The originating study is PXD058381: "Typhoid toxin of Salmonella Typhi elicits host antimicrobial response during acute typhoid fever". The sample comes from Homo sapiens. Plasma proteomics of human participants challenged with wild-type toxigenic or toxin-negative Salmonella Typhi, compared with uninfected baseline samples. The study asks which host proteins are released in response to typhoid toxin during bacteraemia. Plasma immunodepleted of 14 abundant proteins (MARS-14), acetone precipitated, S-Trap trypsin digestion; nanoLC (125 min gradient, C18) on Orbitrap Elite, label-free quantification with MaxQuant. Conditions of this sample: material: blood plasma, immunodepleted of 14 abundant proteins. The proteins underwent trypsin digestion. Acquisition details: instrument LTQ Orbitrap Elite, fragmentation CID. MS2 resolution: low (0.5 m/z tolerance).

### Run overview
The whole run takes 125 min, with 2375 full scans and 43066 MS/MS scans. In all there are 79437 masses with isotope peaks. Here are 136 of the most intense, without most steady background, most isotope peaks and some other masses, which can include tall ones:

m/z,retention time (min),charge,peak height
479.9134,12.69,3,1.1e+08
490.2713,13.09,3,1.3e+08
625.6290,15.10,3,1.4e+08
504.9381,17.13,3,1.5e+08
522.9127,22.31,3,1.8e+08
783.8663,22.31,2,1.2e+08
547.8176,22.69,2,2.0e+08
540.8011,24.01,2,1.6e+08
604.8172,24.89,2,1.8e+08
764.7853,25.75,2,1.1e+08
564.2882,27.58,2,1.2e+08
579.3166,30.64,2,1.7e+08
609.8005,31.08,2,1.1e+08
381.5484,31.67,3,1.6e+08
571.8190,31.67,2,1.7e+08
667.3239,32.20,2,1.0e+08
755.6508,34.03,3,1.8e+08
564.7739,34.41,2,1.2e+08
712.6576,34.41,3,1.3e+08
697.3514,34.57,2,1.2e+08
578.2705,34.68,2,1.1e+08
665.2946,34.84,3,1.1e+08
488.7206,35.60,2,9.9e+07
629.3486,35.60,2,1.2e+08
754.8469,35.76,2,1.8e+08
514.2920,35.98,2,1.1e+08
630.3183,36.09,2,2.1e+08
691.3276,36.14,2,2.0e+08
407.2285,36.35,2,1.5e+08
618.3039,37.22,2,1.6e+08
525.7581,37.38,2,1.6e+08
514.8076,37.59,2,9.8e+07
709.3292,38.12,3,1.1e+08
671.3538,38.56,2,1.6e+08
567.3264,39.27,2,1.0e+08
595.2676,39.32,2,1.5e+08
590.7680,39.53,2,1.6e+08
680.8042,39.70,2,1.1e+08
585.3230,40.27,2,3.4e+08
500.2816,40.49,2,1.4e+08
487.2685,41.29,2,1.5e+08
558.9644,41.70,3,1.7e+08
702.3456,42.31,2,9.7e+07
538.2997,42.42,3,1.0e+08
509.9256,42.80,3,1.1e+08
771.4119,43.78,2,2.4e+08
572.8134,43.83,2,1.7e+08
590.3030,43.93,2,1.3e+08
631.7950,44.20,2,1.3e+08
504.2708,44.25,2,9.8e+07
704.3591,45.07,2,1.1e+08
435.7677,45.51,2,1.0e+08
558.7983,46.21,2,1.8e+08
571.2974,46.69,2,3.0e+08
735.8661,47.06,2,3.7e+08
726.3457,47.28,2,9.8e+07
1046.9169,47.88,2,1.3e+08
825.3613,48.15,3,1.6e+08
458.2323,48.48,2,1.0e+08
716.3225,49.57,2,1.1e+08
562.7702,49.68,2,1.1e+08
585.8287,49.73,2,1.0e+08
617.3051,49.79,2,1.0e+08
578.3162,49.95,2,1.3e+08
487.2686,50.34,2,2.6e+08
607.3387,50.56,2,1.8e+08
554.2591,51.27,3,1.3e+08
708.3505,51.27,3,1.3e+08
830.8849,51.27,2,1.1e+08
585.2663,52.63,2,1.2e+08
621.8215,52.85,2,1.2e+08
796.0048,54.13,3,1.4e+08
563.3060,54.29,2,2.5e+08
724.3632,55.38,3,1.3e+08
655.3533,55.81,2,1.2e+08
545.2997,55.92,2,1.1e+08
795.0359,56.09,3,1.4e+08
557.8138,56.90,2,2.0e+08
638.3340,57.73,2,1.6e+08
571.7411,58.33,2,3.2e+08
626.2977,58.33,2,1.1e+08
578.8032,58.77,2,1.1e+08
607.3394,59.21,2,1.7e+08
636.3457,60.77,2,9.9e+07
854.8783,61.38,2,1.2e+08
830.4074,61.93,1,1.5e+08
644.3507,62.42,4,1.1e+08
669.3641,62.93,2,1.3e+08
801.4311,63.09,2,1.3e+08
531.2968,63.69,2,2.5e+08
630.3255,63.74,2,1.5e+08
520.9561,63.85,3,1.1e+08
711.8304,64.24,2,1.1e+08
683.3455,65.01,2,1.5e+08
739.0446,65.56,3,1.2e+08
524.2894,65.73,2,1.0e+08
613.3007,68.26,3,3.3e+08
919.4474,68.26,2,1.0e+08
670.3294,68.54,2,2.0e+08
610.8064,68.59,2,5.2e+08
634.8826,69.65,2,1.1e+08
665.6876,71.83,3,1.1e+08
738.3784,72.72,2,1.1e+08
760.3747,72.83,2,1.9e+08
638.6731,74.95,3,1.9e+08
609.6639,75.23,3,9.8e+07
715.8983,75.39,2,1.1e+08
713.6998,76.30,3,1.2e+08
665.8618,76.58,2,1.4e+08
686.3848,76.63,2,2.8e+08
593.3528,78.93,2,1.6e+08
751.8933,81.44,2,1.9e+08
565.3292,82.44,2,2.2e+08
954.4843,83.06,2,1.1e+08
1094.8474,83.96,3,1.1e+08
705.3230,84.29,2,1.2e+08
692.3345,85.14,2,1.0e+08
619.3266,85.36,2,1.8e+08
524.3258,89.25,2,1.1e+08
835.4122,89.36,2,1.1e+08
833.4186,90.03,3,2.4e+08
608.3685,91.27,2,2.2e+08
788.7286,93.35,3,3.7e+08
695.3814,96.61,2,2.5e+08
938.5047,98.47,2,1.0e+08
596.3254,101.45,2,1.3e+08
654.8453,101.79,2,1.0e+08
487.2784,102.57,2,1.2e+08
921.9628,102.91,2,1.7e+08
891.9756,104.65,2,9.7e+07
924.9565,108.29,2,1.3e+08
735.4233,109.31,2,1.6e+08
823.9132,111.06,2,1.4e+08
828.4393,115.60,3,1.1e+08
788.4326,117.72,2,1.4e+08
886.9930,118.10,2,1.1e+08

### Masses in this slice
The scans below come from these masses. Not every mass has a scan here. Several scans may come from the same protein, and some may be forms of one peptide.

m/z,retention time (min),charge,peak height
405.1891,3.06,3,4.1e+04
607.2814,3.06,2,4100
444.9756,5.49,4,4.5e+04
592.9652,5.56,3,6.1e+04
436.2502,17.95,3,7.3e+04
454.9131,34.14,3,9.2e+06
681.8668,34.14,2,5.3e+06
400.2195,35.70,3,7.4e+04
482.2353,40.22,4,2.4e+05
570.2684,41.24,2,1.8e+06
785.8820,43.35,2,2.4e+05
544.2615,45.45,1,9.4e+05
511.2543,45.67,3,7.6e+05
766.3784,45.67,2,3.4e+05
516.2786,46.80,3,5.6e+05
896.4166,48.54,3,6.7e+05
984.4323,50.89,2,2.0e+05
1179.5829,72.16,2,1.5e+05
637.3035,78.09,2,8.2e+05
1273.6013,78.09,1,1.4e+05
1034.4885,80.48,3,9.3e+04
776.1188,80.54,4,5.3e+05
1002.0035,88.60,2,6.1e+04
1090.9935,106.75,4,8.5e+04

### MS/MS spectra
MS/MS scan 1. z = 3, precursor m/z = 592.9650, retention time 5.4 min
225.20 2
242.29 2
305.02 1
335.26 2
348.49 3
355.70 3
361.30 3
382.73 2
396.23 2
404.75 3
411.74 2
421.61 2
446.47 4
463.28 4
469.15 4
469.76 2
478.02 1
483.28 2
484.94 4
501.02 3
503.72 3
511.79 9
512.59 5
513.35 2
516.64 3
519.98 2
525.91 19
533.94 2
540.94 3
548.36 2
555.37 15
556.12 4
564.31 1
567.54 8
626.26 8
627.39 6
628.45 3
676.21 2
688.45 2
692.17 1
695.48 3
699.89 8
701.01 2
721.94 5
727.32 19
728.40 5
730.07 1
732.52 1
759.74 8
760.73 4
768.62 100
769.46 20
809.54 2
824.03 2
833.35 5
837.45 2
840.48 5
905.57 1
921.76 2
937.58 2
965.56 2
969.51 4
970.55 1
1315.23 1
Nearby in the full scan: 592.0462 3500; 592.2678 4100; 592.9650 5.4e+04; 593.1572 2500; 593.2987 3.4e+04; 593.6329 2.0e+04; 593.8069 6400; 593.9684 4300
Match: IKHRTGDEITYQC[Carbamidomethyl]R [confident]
Source protein: Complement factor H (CFH, P08603)
Fragment assignments: 463.28 is y3, 626.26 is y4, 727.32 is y5, 840.48 is y6, 969.51 is y7, 699.89 is y11++, 768.62 is y12++, 555.37 is y13+++, 242.29 is b2, 404.75 is b7++, 937.58 is b8, 525.91 is b9++, 721.94 is b12++, 533.94 is y8-H2O++, 361.30 is b3-H2O, 567.54 is b10-H2O++, 728.40 is y5 iso1, 970.55 is y7 iso1

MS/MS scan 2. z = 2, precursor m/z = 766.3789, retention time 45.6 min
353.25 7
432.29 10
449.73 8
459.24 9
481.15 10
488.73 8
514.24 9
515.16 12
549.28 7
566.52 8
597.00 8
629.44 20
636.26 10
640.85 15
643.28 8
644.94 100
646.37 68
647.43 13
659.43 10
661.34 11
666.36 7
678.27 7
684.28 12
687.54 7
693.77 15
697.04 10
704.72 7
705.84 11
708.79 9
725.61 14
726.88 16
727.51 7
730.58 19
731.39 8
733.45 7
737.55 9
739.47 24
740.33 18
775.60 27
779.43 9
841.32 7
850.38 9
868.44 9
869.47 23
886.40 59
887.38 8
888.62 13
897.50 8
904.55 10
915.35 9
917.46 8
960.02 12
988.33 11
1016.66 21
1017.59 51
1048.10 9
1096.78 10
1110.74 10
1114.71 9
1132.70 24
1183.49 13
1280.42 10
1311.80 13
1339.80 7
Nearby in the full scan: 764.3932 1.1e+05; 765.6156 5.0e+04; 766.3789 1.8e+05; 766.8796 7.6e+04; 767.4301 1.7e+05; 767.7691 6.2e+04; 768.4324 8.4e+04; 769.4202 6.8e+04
Match: QDRDLEEPINFR [confident]
Source protein: Interleukin-1 receptor accessory protein (IL1RAP, Q9NPH3)
Fragment assignments: 549.28 is y4, 646.37 is y5, 775.60 is y6, 904.55 is y7, 1017.59 is y8, 1132.70 is y9, 644.94 is y10++, 515.16 is b4, 886.40 is b7, 629.44 is y5-NH3, 739.47 is b6-H2O, 868.44 is b7-H2O, 869.47 is b7-NH3, 1339.80 is b11-H2O, 647.43 is y5 iso1

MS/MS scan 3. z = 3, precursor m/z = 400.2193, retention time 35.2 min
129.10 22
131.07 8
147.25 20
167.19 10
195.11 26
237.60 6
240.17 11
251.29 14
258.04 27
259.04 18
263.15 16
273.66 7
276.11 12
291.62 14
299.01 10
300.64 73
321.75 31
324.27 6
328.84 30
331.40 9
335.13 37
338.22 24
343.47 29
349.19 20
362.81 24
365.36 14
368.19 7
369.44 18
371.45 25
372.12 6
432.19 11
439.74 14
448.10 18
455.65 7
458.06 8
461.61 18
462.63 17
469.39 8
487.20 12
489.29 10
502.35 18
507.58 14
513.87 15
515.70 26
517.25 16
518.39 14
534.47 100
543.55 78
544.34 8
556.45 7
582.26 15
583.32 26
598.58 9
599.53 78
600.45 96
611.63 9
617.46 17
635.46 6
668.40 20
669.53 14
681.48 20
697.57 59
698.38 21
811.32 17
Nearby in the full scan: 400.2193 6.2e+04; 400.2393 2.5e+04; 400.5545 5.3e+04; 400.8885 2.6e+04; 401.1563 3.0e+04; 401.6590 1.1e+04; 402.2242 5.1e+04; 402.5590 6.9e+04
Match: IFHSDPLIEK [confident]
Source protein: Complement C5 (C5, P01031)
Fragment assignments: 147.25 is y1, 276.11 is y2, 502.35 is y4, 599.53 is y5, 543.55 is y9++, 600.45 is b5, 697.57 is b6, 300.64 is y5++ or b5++, 698.38 is b6 iso1

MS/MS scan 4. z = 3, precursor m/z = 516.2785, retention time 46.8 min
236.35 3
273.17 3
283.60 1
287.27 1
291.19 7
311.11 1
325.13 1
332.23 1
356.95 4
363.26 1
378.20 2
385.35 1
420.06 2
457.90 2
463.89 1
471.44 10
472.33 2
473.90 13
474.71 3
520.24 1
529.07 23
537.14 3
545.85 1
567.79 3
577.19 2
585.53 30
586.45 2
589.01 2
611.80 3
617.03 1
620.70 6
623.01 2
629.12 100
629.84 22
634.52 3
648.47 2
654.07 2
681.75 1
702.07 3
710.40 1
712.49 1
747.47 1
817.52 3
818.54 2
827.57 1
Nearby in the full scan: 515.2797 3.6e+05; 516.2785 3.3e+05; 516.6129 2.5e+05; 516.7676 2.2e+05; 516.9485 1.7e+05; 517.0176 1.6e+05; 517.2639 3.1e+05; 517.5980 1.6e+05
Match: [Formyl]-VYSLNDDLKPAKR [fairly confident]
Source protein: Complement C5 (C5, P01031)
Fragment assignments: 471.44 is y4, 236.35 is y4++, 356.95 is y6++, 529.07 is y9++, 585.53 is y10++, 629.12 is y11++, 473.90 is y12+++, 291.19 is b2, 273.17 is b2-H2O, 817.52 is b7-H2O, 472.33 is y4 iso1

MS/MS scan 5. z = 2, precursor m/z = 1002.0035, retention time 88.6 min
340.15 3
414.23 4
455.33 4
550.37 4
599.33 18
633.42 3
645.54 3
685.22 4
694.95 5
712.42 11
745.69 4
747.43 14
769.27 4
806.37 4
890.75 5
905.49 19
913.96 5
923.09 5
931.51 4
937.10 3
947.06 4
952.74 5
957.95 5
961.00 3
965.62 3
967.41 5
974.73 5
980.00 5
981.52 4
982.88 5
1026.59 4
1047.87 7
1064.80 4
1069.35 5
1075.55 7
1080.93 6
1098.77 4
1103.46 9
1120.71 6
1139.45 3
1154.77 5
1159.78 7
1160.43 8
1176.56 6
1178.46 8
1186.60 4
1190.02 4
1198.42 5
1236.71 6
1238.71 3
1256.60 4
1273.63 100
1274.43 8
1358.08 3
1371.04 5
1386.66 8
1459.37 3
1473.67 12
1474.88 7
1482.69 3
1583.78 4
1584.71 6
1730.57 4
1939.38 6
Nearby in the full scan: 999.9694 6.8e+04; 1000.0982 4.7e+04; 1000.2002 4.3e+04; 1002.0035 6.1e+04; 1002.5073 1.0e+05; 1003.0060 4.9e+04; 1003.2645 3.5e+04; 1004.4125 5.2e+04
Match: AVMDISLPTGISANEEDLK [fairly confident]
Source protein: Complement C5 (C5, P01031)
Fragment assignments: 633.42 is y5, 747.43 is y6, 905.49 is y8, 1075.55 is y10, 1176.56 is y11, 1273.63 is y12, 1386.66 is y13, 1473.67 is y14, 599.33 is b6-H2O, 712.42 is b7-H2O, 967.41 is b10-H2O, 1238.71 is b13-H2O, 1482.69 is b15-NH3, 1274.43 is y12 iso1

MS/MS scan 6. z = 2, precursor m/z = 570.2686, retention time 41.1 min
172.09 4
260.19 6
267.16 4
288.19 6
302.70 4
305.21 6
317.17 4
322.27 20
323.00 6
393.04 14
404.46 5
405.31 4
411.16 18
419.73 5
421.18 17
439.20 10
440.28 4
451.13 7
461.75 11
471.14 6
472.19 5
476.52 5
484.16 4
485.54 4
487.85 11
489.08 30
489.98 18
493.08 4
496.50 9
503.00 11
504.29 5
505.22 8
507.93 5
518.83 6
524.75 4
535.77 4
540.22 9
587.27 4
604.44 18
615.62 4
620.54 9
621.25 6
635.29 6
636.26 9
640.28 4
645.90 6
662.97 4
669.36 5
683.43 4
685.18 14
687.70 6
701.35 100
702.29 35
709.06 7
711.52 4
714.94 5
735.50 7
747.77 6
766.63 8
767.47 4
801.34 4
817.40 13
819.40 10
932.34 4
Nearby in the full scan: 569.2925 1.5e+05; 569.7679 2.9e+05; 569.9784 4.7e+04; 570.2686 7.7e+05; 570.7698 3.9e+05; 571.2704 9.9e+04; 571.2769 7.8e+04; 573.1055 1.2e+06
Match: [Formyl]-WSHPPSC[Carbamidomethyl]IK [leaning] / WS[Formyl]HPPSC[Carbamidomethyl]IK [doubtful]
Same sequence; the site is what is uncertain.
Source protein: Complement factor H (CFH, P08603)
Fragment assignments (top candidate): 260.19 is y2, 604.44 is y5, 701.35 is y6, 439.20 is b3, 587.27 is y5-NH3, 683.43 is y6-H2O, 421.18 is b3-H2O, 411.16 is a3, 440.28 is b3 iso1, 702.29 is y6 iso1

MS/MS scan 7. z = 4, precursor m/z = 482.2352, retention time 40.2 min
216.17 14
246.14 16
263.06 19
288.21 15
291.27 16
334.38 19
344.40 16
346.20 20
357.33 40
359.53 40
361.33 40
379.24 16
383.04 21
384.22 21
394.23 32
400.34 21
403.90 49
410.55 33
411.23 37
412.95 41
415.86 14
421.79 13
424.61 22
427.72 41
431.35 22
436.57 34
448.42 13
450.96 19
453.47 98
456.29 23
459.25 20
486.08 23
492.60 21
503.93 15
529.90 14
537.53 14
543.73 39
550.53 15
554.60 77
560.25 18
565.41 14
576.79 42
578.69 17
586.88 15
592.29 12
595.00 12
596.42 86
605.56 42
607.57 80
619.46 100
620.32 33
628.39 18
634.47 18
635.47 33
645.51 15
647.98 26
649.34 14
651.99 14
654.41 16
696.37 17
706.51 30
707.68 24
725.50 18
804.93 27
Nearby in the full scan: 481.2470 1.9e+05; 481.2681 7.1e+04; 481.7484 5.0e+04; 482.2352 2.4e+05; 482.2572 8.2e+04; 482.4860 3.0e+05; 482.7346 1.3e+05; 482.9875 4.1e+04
Match: C[Pyro-carbamidomethyl]RGKEGWIHTVC[Carbamidomethyl]INGR [tentative]
Source protein: Complement factor H (CFH, P08603), if the peptide is right
Fragment assignments: 346.20 is y3, 459.25 is y4, 619.46 is y5, 628.39 is y10++, 486.08 is b8++, 554.60 is b9++, 403.90 is b10+++, 357.33 is b3 or y9+++, 654.41 is b11++ or b6-NH3, 620.32 is y5 iso1

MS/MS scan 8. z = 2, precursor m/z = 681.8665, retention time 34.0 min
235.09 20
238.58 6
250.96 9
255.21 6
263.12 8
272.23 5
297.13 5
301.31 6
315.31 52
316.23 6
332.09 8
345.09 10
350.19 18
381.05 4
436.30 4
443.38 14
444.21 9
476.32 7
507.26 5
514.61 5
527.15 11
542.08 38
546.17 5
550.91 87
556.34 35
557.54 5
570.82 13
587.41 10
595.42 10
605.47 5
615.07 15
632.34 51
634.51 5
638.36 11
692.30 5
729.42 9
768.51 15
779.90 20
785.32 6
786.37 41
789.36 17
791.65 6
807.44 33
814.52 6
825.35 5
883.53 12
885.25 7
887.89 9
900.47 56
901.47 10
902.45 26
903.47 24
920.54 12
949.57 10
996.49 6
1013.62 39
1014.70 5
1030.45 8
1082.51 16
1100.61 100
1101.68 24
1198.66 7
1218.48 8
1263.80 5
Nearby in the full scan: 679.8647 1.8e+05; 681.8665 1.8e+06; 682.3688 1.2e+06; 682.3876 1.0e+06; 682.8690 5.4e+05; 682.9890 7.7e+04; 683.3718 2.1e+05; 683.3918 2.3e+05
Match: VYSLNDDLKPAK [confident]
Source protein: Complement C5 (C5, P01031)
Fragment assignments: 315.31 is y3, 443.38 is y4, 556.34 is y5, 786.37 is y7, 900.47 is y8, 1013.62 is y9, 507.26 is y9++, 1100.61 is y10, 550.91 is y10++, 1263.80 is y11, 632.34 is y11++, 263.12 is b2, 350.19 is b3, 692.30 is b6, 807.44 is b7, 920.54 is b8, 297.13 is y3-H2O, 768.51 is y7-H2O, 883.53 is y8-NH3, 996.49 is y9-NH3, 332.09 is b3-H2O, 789.36 is b7-H2O, 902.45 is b8-H2O, 1030.45 is b9-H2O, 1198.66 is b11-H2O, 235.09 is a2, 557.54 is y5 iso1, 901.47 is y8 iso1, 1014.70 is y9 iso1, 1101.68 is y10 iso1

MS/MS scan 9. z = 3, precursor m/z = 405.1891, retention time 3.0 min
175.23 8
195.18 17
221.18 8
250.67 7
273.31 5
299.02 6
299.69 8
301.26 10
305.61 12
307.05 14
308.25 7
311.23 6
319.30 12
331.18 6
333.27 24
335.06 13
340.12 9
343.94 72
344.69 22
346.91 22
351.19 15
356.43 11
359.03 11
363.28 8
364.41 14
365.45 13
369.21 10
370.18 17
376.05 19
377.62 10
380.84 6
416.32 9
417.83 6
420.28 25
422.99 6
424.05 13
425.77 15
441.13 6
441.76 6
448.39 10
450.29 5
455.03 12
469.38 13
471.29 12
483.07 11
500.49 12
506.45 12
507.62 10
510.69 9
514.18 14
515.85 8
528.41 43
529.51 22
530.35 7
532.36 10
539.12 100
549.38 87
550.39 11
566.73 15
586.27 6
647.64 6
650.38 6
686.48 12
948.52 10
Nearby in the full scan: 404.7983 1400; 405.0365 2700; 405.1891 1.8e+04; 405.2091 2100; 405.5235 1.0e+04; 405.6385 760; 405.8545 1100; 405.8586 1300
Match: HGGLYHENMR [confident]
Source protein: Complement factor H (CFH, P08603)
Fragment assignments: 175.23 is y1, 420.28 is y3, 549.38 is y4, 686.48 is y5, 343.94 is y5++, 510.69 is y8++, 539.12 is y9++, 195.18 is b2, 528.41 is b5, 333.27 is b6++, 455.03 is b8++, 532.36 is y4-NH3, 550.39 is y4 iso1

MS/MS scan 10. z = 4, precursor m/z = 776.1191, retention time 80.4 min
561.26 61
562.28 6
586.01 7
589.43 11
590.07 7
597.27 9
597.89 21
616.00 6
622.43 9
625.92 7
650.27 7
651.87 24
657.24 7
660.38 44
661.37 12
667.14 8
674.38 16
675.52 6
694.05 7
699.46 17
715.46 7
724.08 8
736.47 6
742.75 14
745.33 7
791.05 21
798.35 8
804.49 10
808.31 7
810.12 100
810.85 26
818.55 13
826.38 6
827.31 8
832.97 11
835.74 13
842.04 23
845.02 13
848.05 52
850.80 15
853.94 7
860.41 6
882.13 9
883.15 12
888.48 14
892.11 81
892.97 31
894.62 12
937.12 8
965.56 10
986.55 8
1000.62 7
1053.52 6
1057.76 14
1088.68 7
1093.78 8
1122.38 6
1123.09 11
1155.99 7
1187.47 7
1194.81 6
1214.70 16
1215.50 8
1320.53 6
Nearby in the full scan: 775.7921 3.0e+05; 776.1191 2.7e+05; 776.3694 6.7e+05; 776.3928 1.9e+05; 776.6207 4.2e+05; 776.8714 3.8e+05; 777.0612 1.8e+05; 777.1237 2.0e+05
Match: WSHPPSC[Carbamidomethyl]IKTDC[Carbamidomethyl]LSLPSFENAIPMGEK [fairly confident]
Source protein: Complement factor H (CFH, P08603)
Fragment assignments: 561.26 is y5, 674.38 is y6, 745.33 is y7, 660.38 is y12++, 965.56 is b8, 597.89 is b10++, 835.74 is b14++, 892.11 is b15++, 1057.76 is b18++, 1214.70 is b21++, 810.12 is b21+++, 848.05 is b22+++, 657.24 is y6-NH3, 883.15 is b15-H2O++, 562.28 is y5 iso1, 675.52 is y6 iso1

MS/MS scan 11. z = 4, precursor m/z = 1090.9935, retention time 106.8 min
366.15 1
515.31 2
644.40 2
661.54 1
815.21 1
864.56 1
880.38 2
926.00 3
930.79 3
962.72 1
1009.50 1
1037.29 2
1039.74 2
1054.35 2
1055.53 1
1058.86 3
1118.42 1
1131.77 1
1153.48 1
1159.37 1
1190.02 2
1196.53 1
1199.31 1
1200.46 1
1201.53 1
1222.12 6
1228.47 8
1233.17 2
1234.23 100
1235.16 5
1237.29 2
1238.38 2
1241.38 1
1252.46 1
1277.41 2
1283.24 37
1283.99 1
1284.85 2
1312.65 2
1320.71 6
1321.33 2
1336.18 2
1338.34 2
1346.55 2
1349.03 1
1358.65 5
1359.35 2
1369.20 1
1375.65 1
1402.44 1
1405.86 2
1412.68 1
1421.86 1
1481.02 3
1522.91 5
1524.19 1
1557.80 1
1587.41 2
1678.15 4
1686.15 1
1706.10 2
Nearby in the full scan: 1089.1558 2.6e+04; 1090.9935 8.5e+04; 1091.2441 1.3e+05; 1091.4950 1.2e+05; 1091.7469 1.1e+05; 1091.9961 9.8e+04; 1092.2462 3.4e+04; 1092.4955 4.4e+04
Match: GHVRESEMC[Carbamidomethyl]TEGLLAPVGAC[Carbamidomethyl]EGDYGGPLAC[Carbamidomethyl]FTHN[Ammonia-loss]C[Carbamidomethyl]WVLK [doubtful]
Source protein: Putative macrophage stimulating 1-like protein (MST1L, Q2TV78), if the peptide is right
Fragment assignments: 1346.55 is y24++, 1228.47 is b23++, 1405.86 is b38+++

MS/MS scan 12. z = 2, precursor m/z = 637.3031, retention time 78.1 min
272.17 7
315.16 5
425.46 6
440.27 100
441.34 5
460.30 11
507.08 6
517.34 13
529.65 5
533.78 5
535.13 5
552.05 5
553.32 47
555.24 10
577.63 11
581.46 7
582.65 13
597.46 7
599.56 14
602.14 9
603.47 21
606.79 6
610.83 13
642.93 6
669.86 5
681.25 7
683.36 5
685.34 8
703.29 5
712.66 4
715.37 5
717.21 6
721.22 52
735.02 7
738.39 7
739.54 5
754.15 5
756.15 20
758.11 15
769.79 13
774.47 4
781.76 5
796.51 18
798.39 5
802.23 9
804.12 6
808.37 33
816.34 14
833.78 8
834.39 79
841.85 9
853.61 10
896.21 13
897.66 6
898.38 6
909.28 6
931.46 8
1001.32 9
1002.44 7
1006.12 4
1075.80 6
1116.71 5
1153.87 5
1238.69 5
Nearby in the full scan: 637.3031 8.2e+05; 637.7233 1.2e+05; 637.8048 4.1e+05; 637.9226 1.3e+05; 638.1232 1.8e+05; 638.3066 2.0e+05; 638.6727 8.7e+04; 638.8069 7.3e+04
Match: [Formyl]-C[Carbamidomethyl]TSTGWIPAPR [fairly confident]
Source protein: Complement factor H (CFH, P08603)
Fragment assignments: 440.27 is y4, 553.32 is y5, 796.51 is y7, 535.13 is b5, 721.22 is b6, 834.39 is b7, 931.46 is b8, 1002.44 is b9, 460.30 is b4-H2O, 703.29 is b6-H2O, 816.34 is b7-H2O, 441.34 is y4 iso1

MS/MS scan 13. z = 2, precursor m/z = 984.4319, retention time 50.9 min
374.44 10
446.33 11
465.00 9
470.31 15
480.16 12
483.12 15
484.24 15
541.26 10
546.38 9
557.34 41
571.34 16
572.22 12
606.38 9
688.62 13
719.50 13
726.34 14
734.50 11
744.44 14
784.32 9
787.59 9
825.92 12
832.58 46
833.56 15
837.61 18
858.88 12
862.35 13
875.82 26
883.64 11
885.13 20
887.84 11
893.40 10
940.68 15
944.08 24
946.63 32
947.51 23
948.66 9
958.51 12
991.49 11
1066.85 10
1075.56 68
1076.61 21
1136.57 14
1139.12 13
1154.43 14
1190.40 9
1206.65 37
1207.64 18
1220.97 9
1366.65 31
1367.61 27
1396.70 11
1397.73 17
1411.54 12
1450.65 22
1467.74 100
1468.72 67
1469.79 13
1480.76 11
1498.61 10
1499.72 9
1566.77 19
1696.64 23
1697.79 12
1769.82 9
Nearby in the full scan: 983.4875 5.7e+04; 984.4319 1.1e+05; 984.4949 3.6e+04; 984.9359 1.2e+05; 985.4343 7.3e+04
Match: AQTTVTC[Carbamidomethyl]MENGW[Dioxidation]SPTPR [fairly confident]
Source protein: Complement factor H (CFH, P08603)
Fragment assignments: 470.31 is y4, 557.34 is y5, 832.58 is y7, 946.63 is y8, 1075.56 is y9, 1206.65 is y10, 1366.65 is y11, 1467.74 is y12, 1566.77 is y13, 885.13 is y15++, 893.40 is b8, 1136.57 is b10, 1411.54 is b12, 1498.61 is b13, 1696.64 is b15, 1450.65 is y12-NH3, 744.44 is b7-H2O, 1480.76 is b13-H2O, 374.44 is a4, 734.50 is a7 or y12++, 833.56 is y7 iso1, 947.51 is y8 iso1, 1076.61 is y9 iso1, 1207.64 is y10 iso1, 1367.61 is y11 iso1, 1468.72 is y12 iso1, 1499.72 is b13 iso1, 1697.79 is b15 iso1

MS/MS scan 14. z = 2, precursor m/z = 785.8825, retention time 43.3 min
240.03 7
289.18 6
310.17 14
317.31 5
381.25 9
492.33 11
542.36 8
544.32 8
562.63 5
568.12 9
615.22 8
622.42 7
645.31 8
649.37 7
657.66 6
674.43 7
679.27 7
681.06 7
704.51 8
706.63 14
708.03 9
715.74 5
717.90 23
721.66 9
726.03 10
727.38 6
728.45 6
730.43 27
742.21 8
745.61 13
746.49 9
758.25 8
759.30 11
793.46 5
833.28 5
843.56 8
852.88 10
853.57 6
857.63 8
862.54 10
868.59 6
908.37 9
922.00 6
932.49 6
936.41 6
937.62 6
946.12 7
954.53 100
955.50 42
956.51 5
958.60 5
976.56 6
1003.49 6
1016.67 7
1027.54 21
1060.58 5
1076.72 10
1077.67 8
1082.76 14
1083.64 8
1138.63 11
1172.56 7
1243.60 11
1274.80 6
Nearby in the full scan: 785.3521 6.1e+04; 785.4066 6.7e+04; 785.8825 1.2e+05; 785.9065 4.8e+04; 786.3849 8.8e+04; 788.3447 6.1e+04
Match: [Formyl]-QTAC[Carbamidomethyl]KPEIAYAYK [fairly confident]
Source protein: Complement C5 (C5, P01031)
Fragment assignments: 310.17 is y2, 381.25 is y3, 544.32 is y4, 615.22 is y5, 728.45 is y6, 857.63 is y7, 954.53 is y8, 1082.76 is y9, 708.03 is y12++, 956.51 is b8, 1027.54 is b9, 240.03 is b2-H2O, 1172.56 is b10-H2O, 1243.60 is b11-H2O, 955.50 is y8 iso1, 1083.64 is y9 iso1

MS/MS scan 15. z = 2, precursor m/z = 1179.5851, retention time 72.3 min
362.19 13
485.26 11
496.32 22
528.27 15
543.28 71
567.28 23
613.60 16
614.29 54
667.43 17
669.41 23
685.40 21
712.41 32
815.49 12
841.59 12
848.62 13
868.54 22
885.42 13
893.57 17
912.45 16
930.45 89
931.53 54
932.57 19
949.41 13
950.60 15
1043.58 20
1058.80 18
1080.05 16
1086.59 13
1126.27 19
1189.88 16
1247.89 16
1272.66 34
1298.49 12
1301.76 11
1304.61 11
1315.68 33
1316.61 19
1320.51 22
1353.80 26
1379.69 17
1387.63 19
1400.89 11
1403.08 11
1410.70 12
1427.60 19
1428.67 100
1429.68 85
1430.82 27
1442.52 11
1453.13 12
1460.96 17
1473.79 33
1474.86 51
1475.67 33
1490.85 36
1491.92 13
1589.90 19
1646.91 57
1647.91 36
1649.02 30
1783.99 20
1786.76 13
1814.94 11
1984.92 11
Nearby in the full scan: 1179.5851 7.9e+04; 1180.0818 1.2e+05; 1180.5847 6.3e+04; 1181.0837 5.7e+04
Match: SITC[Carbamidomethyl]IHGVW[Dioxidation]TQLPQC[Carbamidomethyl]VAIDK [tentative]
Source protein: Complement factor H (CFH, P08603), if the peptide is right
Fragment assignments: 930.45 is y8, 1043.58 is y9, 1272.66 is y11, 1490.85 is y12, 1589.90 is y13, 1646.91 is y14, 1783.99 is y15, 949.41 is y16++, 712.41 is b6, 868.54 is b8, 1086.59 is b9, 1315.68 is b11, 1428.67 is b12, 528.27 is y5-NH3, 912.45 is y8-H2O, 1473.79 is y12-NH3, 1410.70 is b12-H2O, 931.53 is y8 iso1, 1316.61 is b11 iso1, 1429.68 is b12 iso1, 1491.92 is y12 iso1, 1647.91 is y14 iso1

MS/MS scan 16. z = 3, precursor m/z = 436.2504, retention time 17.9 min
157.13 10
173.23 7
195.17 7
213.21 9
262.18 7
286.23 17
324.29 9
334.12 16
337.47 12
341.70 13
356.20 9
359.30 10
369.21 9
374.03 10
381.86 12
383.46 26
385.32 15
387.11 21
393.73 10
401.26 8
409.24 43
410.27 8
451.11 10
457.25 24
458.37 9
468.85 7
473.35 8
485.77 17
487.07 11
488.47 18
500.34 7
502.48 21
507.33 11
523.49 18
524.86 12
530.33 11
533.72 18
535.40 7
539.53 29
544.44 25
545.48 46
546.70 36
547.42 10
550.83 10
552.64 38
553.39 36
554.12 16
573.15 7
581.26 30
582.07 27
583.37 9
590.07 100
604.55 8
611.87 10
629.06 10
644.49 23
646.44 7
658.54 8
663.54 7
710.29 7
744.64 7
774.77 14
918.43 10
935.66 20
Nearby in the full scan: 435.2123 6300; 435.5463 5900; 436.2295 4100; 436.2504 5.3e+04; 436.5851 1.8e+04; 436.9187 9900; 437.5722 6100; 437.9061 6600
Match: KDQYKVGEVLK [confident]
Source protein: Complement factor H (CFH, P08603)
Fragment assignments: 359.30 is y3, 488.47 is y4, 545.48 is y5, 644.49 is y6, 387.11 is y7++, 935.66 is y8, 590.07 is y10++, 535.40 is b4, 663.54 is b5, 381.86 is b6++, 646.44 is b5-NH3, 744.64 is b6-H2O, 581.26 is b10++ or y10-H2O++

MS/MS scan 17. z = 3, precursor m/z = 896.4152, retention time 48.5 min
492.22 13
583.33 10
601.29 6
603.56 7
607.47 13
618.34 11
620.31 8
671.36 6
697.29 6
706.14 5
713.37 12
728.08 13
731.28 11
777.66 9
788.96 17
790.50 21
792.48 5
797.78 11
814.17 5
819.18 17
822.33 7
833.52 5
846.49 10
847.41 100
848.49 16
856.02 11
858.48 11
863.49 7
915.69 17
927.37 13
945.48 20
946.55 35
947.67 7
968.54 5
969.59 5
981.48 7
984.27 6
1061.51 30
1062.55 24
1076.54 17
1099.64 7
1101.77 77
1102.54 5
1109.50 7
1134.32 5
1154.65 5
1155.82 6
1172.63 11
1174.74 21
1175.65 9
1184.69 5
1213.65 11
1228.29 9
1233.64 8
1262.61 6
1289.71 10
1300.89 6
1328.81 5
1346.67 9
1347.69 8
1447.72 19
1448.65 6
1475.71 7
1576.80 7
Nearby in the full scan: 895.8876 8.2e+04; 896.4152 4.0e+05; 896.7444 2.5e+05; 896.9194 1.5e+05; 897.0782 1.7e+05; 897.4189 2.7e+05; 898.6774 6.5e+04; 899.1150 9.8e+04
Match: C[Pyro-carbamidomethyl]TLKPC[Carbamidomethyl]DYPDIKHGGLYHENMR [doubtful]
Source protein: Complement factor H (CFH, P08603), if the peptide is right
Fragment assignments: 1076.54 is y9, 1213.65 is y10, 607.47 is y10++, 671.36 is y11++, 728.08 is y12++, 915.69 is y15++, 1101.77 is y18++, 777.66 is y19+++, 583.33 is b5, 858.48 is b7, 1233.64 is b10, 1346.67 is b11, 863.49 is b15++, 945.48 is y7-NH3, 1347.69 is b11 iso1

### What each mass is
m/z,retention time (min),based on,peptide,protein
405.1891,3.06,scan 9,HGGLYHENMR,CFH
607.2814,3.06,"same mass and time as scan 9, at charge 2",HGGLYHENMR,CFH
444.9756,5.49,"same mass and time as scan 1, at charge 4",IKHRTGDEITYQC[Carbamidomethyl]R,CFH
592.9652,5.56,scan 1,IKHRTGDEITYQC[Carbamidomethyl]R,CFH
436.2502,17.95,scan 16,KDQYKVGEVLK,CFH
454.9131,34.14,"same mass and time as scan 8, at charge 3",VYSLNDDLKPAK,C5
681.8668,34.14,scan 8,VYSLNDDLKPAK,C5
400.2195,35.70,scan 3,IFHSDPLIEK,C5
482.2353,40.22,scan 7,C[Pyro-carbamidomethyl]RGKEGWIHTVC[Carbamidomethyl]INGR (only a guess),"CFH, if the peptide is right"
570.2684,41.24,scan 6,[Formyl]-WSHPPSC[Carbamidomethyl]IK (site uncertain),CFH
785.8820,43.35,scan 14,[Formyl]-QTAC[Carbamidomethyl]KPEIAYAYK,C5
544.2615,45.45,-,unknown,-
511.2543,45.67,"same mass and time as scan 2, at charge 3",QDRDLEEPINFR,IL1RAP
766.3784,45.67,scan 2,QDRDLEEPINFR,IL1RAP
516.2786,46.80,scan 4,[Formyl]-VYSLNDDLKPAKR,C5
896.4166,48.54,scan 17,C[Pyro-carbamidomethyl]TLKPC[Carbamidomethyl]DYPDIKHGGLYHENMR (only a guess),"CFH, if the peptide is right"
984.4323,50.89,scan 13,AQTTVTC[Carbamidomethyl]MENGW[Dioxidation]SPTPR,CFH
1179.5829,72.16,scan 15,SITC[Carbamidomethyl]IHGVW[Dioxidation]TQLPQC[Carbamidomethyl]VAIDK (only a guess),"CFH, if the peptide is right"
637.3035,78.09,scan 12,[Formyl]-C[Carbamidomethyl]TSTGWIPAPR,CFH
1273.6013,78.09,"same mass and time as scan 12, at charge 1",[Formyl]-C[Carbamidomethyl]TSTGWIPAPR,CFH
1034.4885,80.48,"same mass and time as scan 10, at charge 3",WSHPPSC[Carbamidomethyl]IKTDC[Carbamidomethyl]LSLPSFENAIPMGEK,CFH
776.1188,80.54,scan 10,WSHPPSC[Carbamidomethyl]IKTDC[Carbamidomethyl]LSLPSFENAIPMGEK,CFH
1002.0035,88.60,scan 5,AVMDISLPTGISANEEDLK,C5
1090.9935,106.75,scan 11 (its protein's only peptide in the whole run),GHVRESEMC[Carbamidomethyl]TEGLLAPVGAC[Carbamidomethyl]EGDYGGPLAC[Carbamidomethyl]FTHN[Ammonia-loss]C[Carbamidomethyl]WVLK (only a guess),"MST1L, if the peptide is right (rests on one peptide)"

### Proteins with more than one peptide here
- Scans 1, 6, 9, 10, 12, 13 and 16: 7 peptides of Complement factor H (CFH, P08603). These scans cover residues 282-295, 309-319, 332-341, 425-441, 584-594 and 978-1004 of its 1231 residues. Scans 7, 15 and 17 may belong here too.
- Scans 3, 4, 5, 8 and 14: 5 peptides of Complement C5 (C5, P01031). These scans cover residues 145-157, 1033-1042, 1422-1440 and 1550-1562 of its 1676 residues.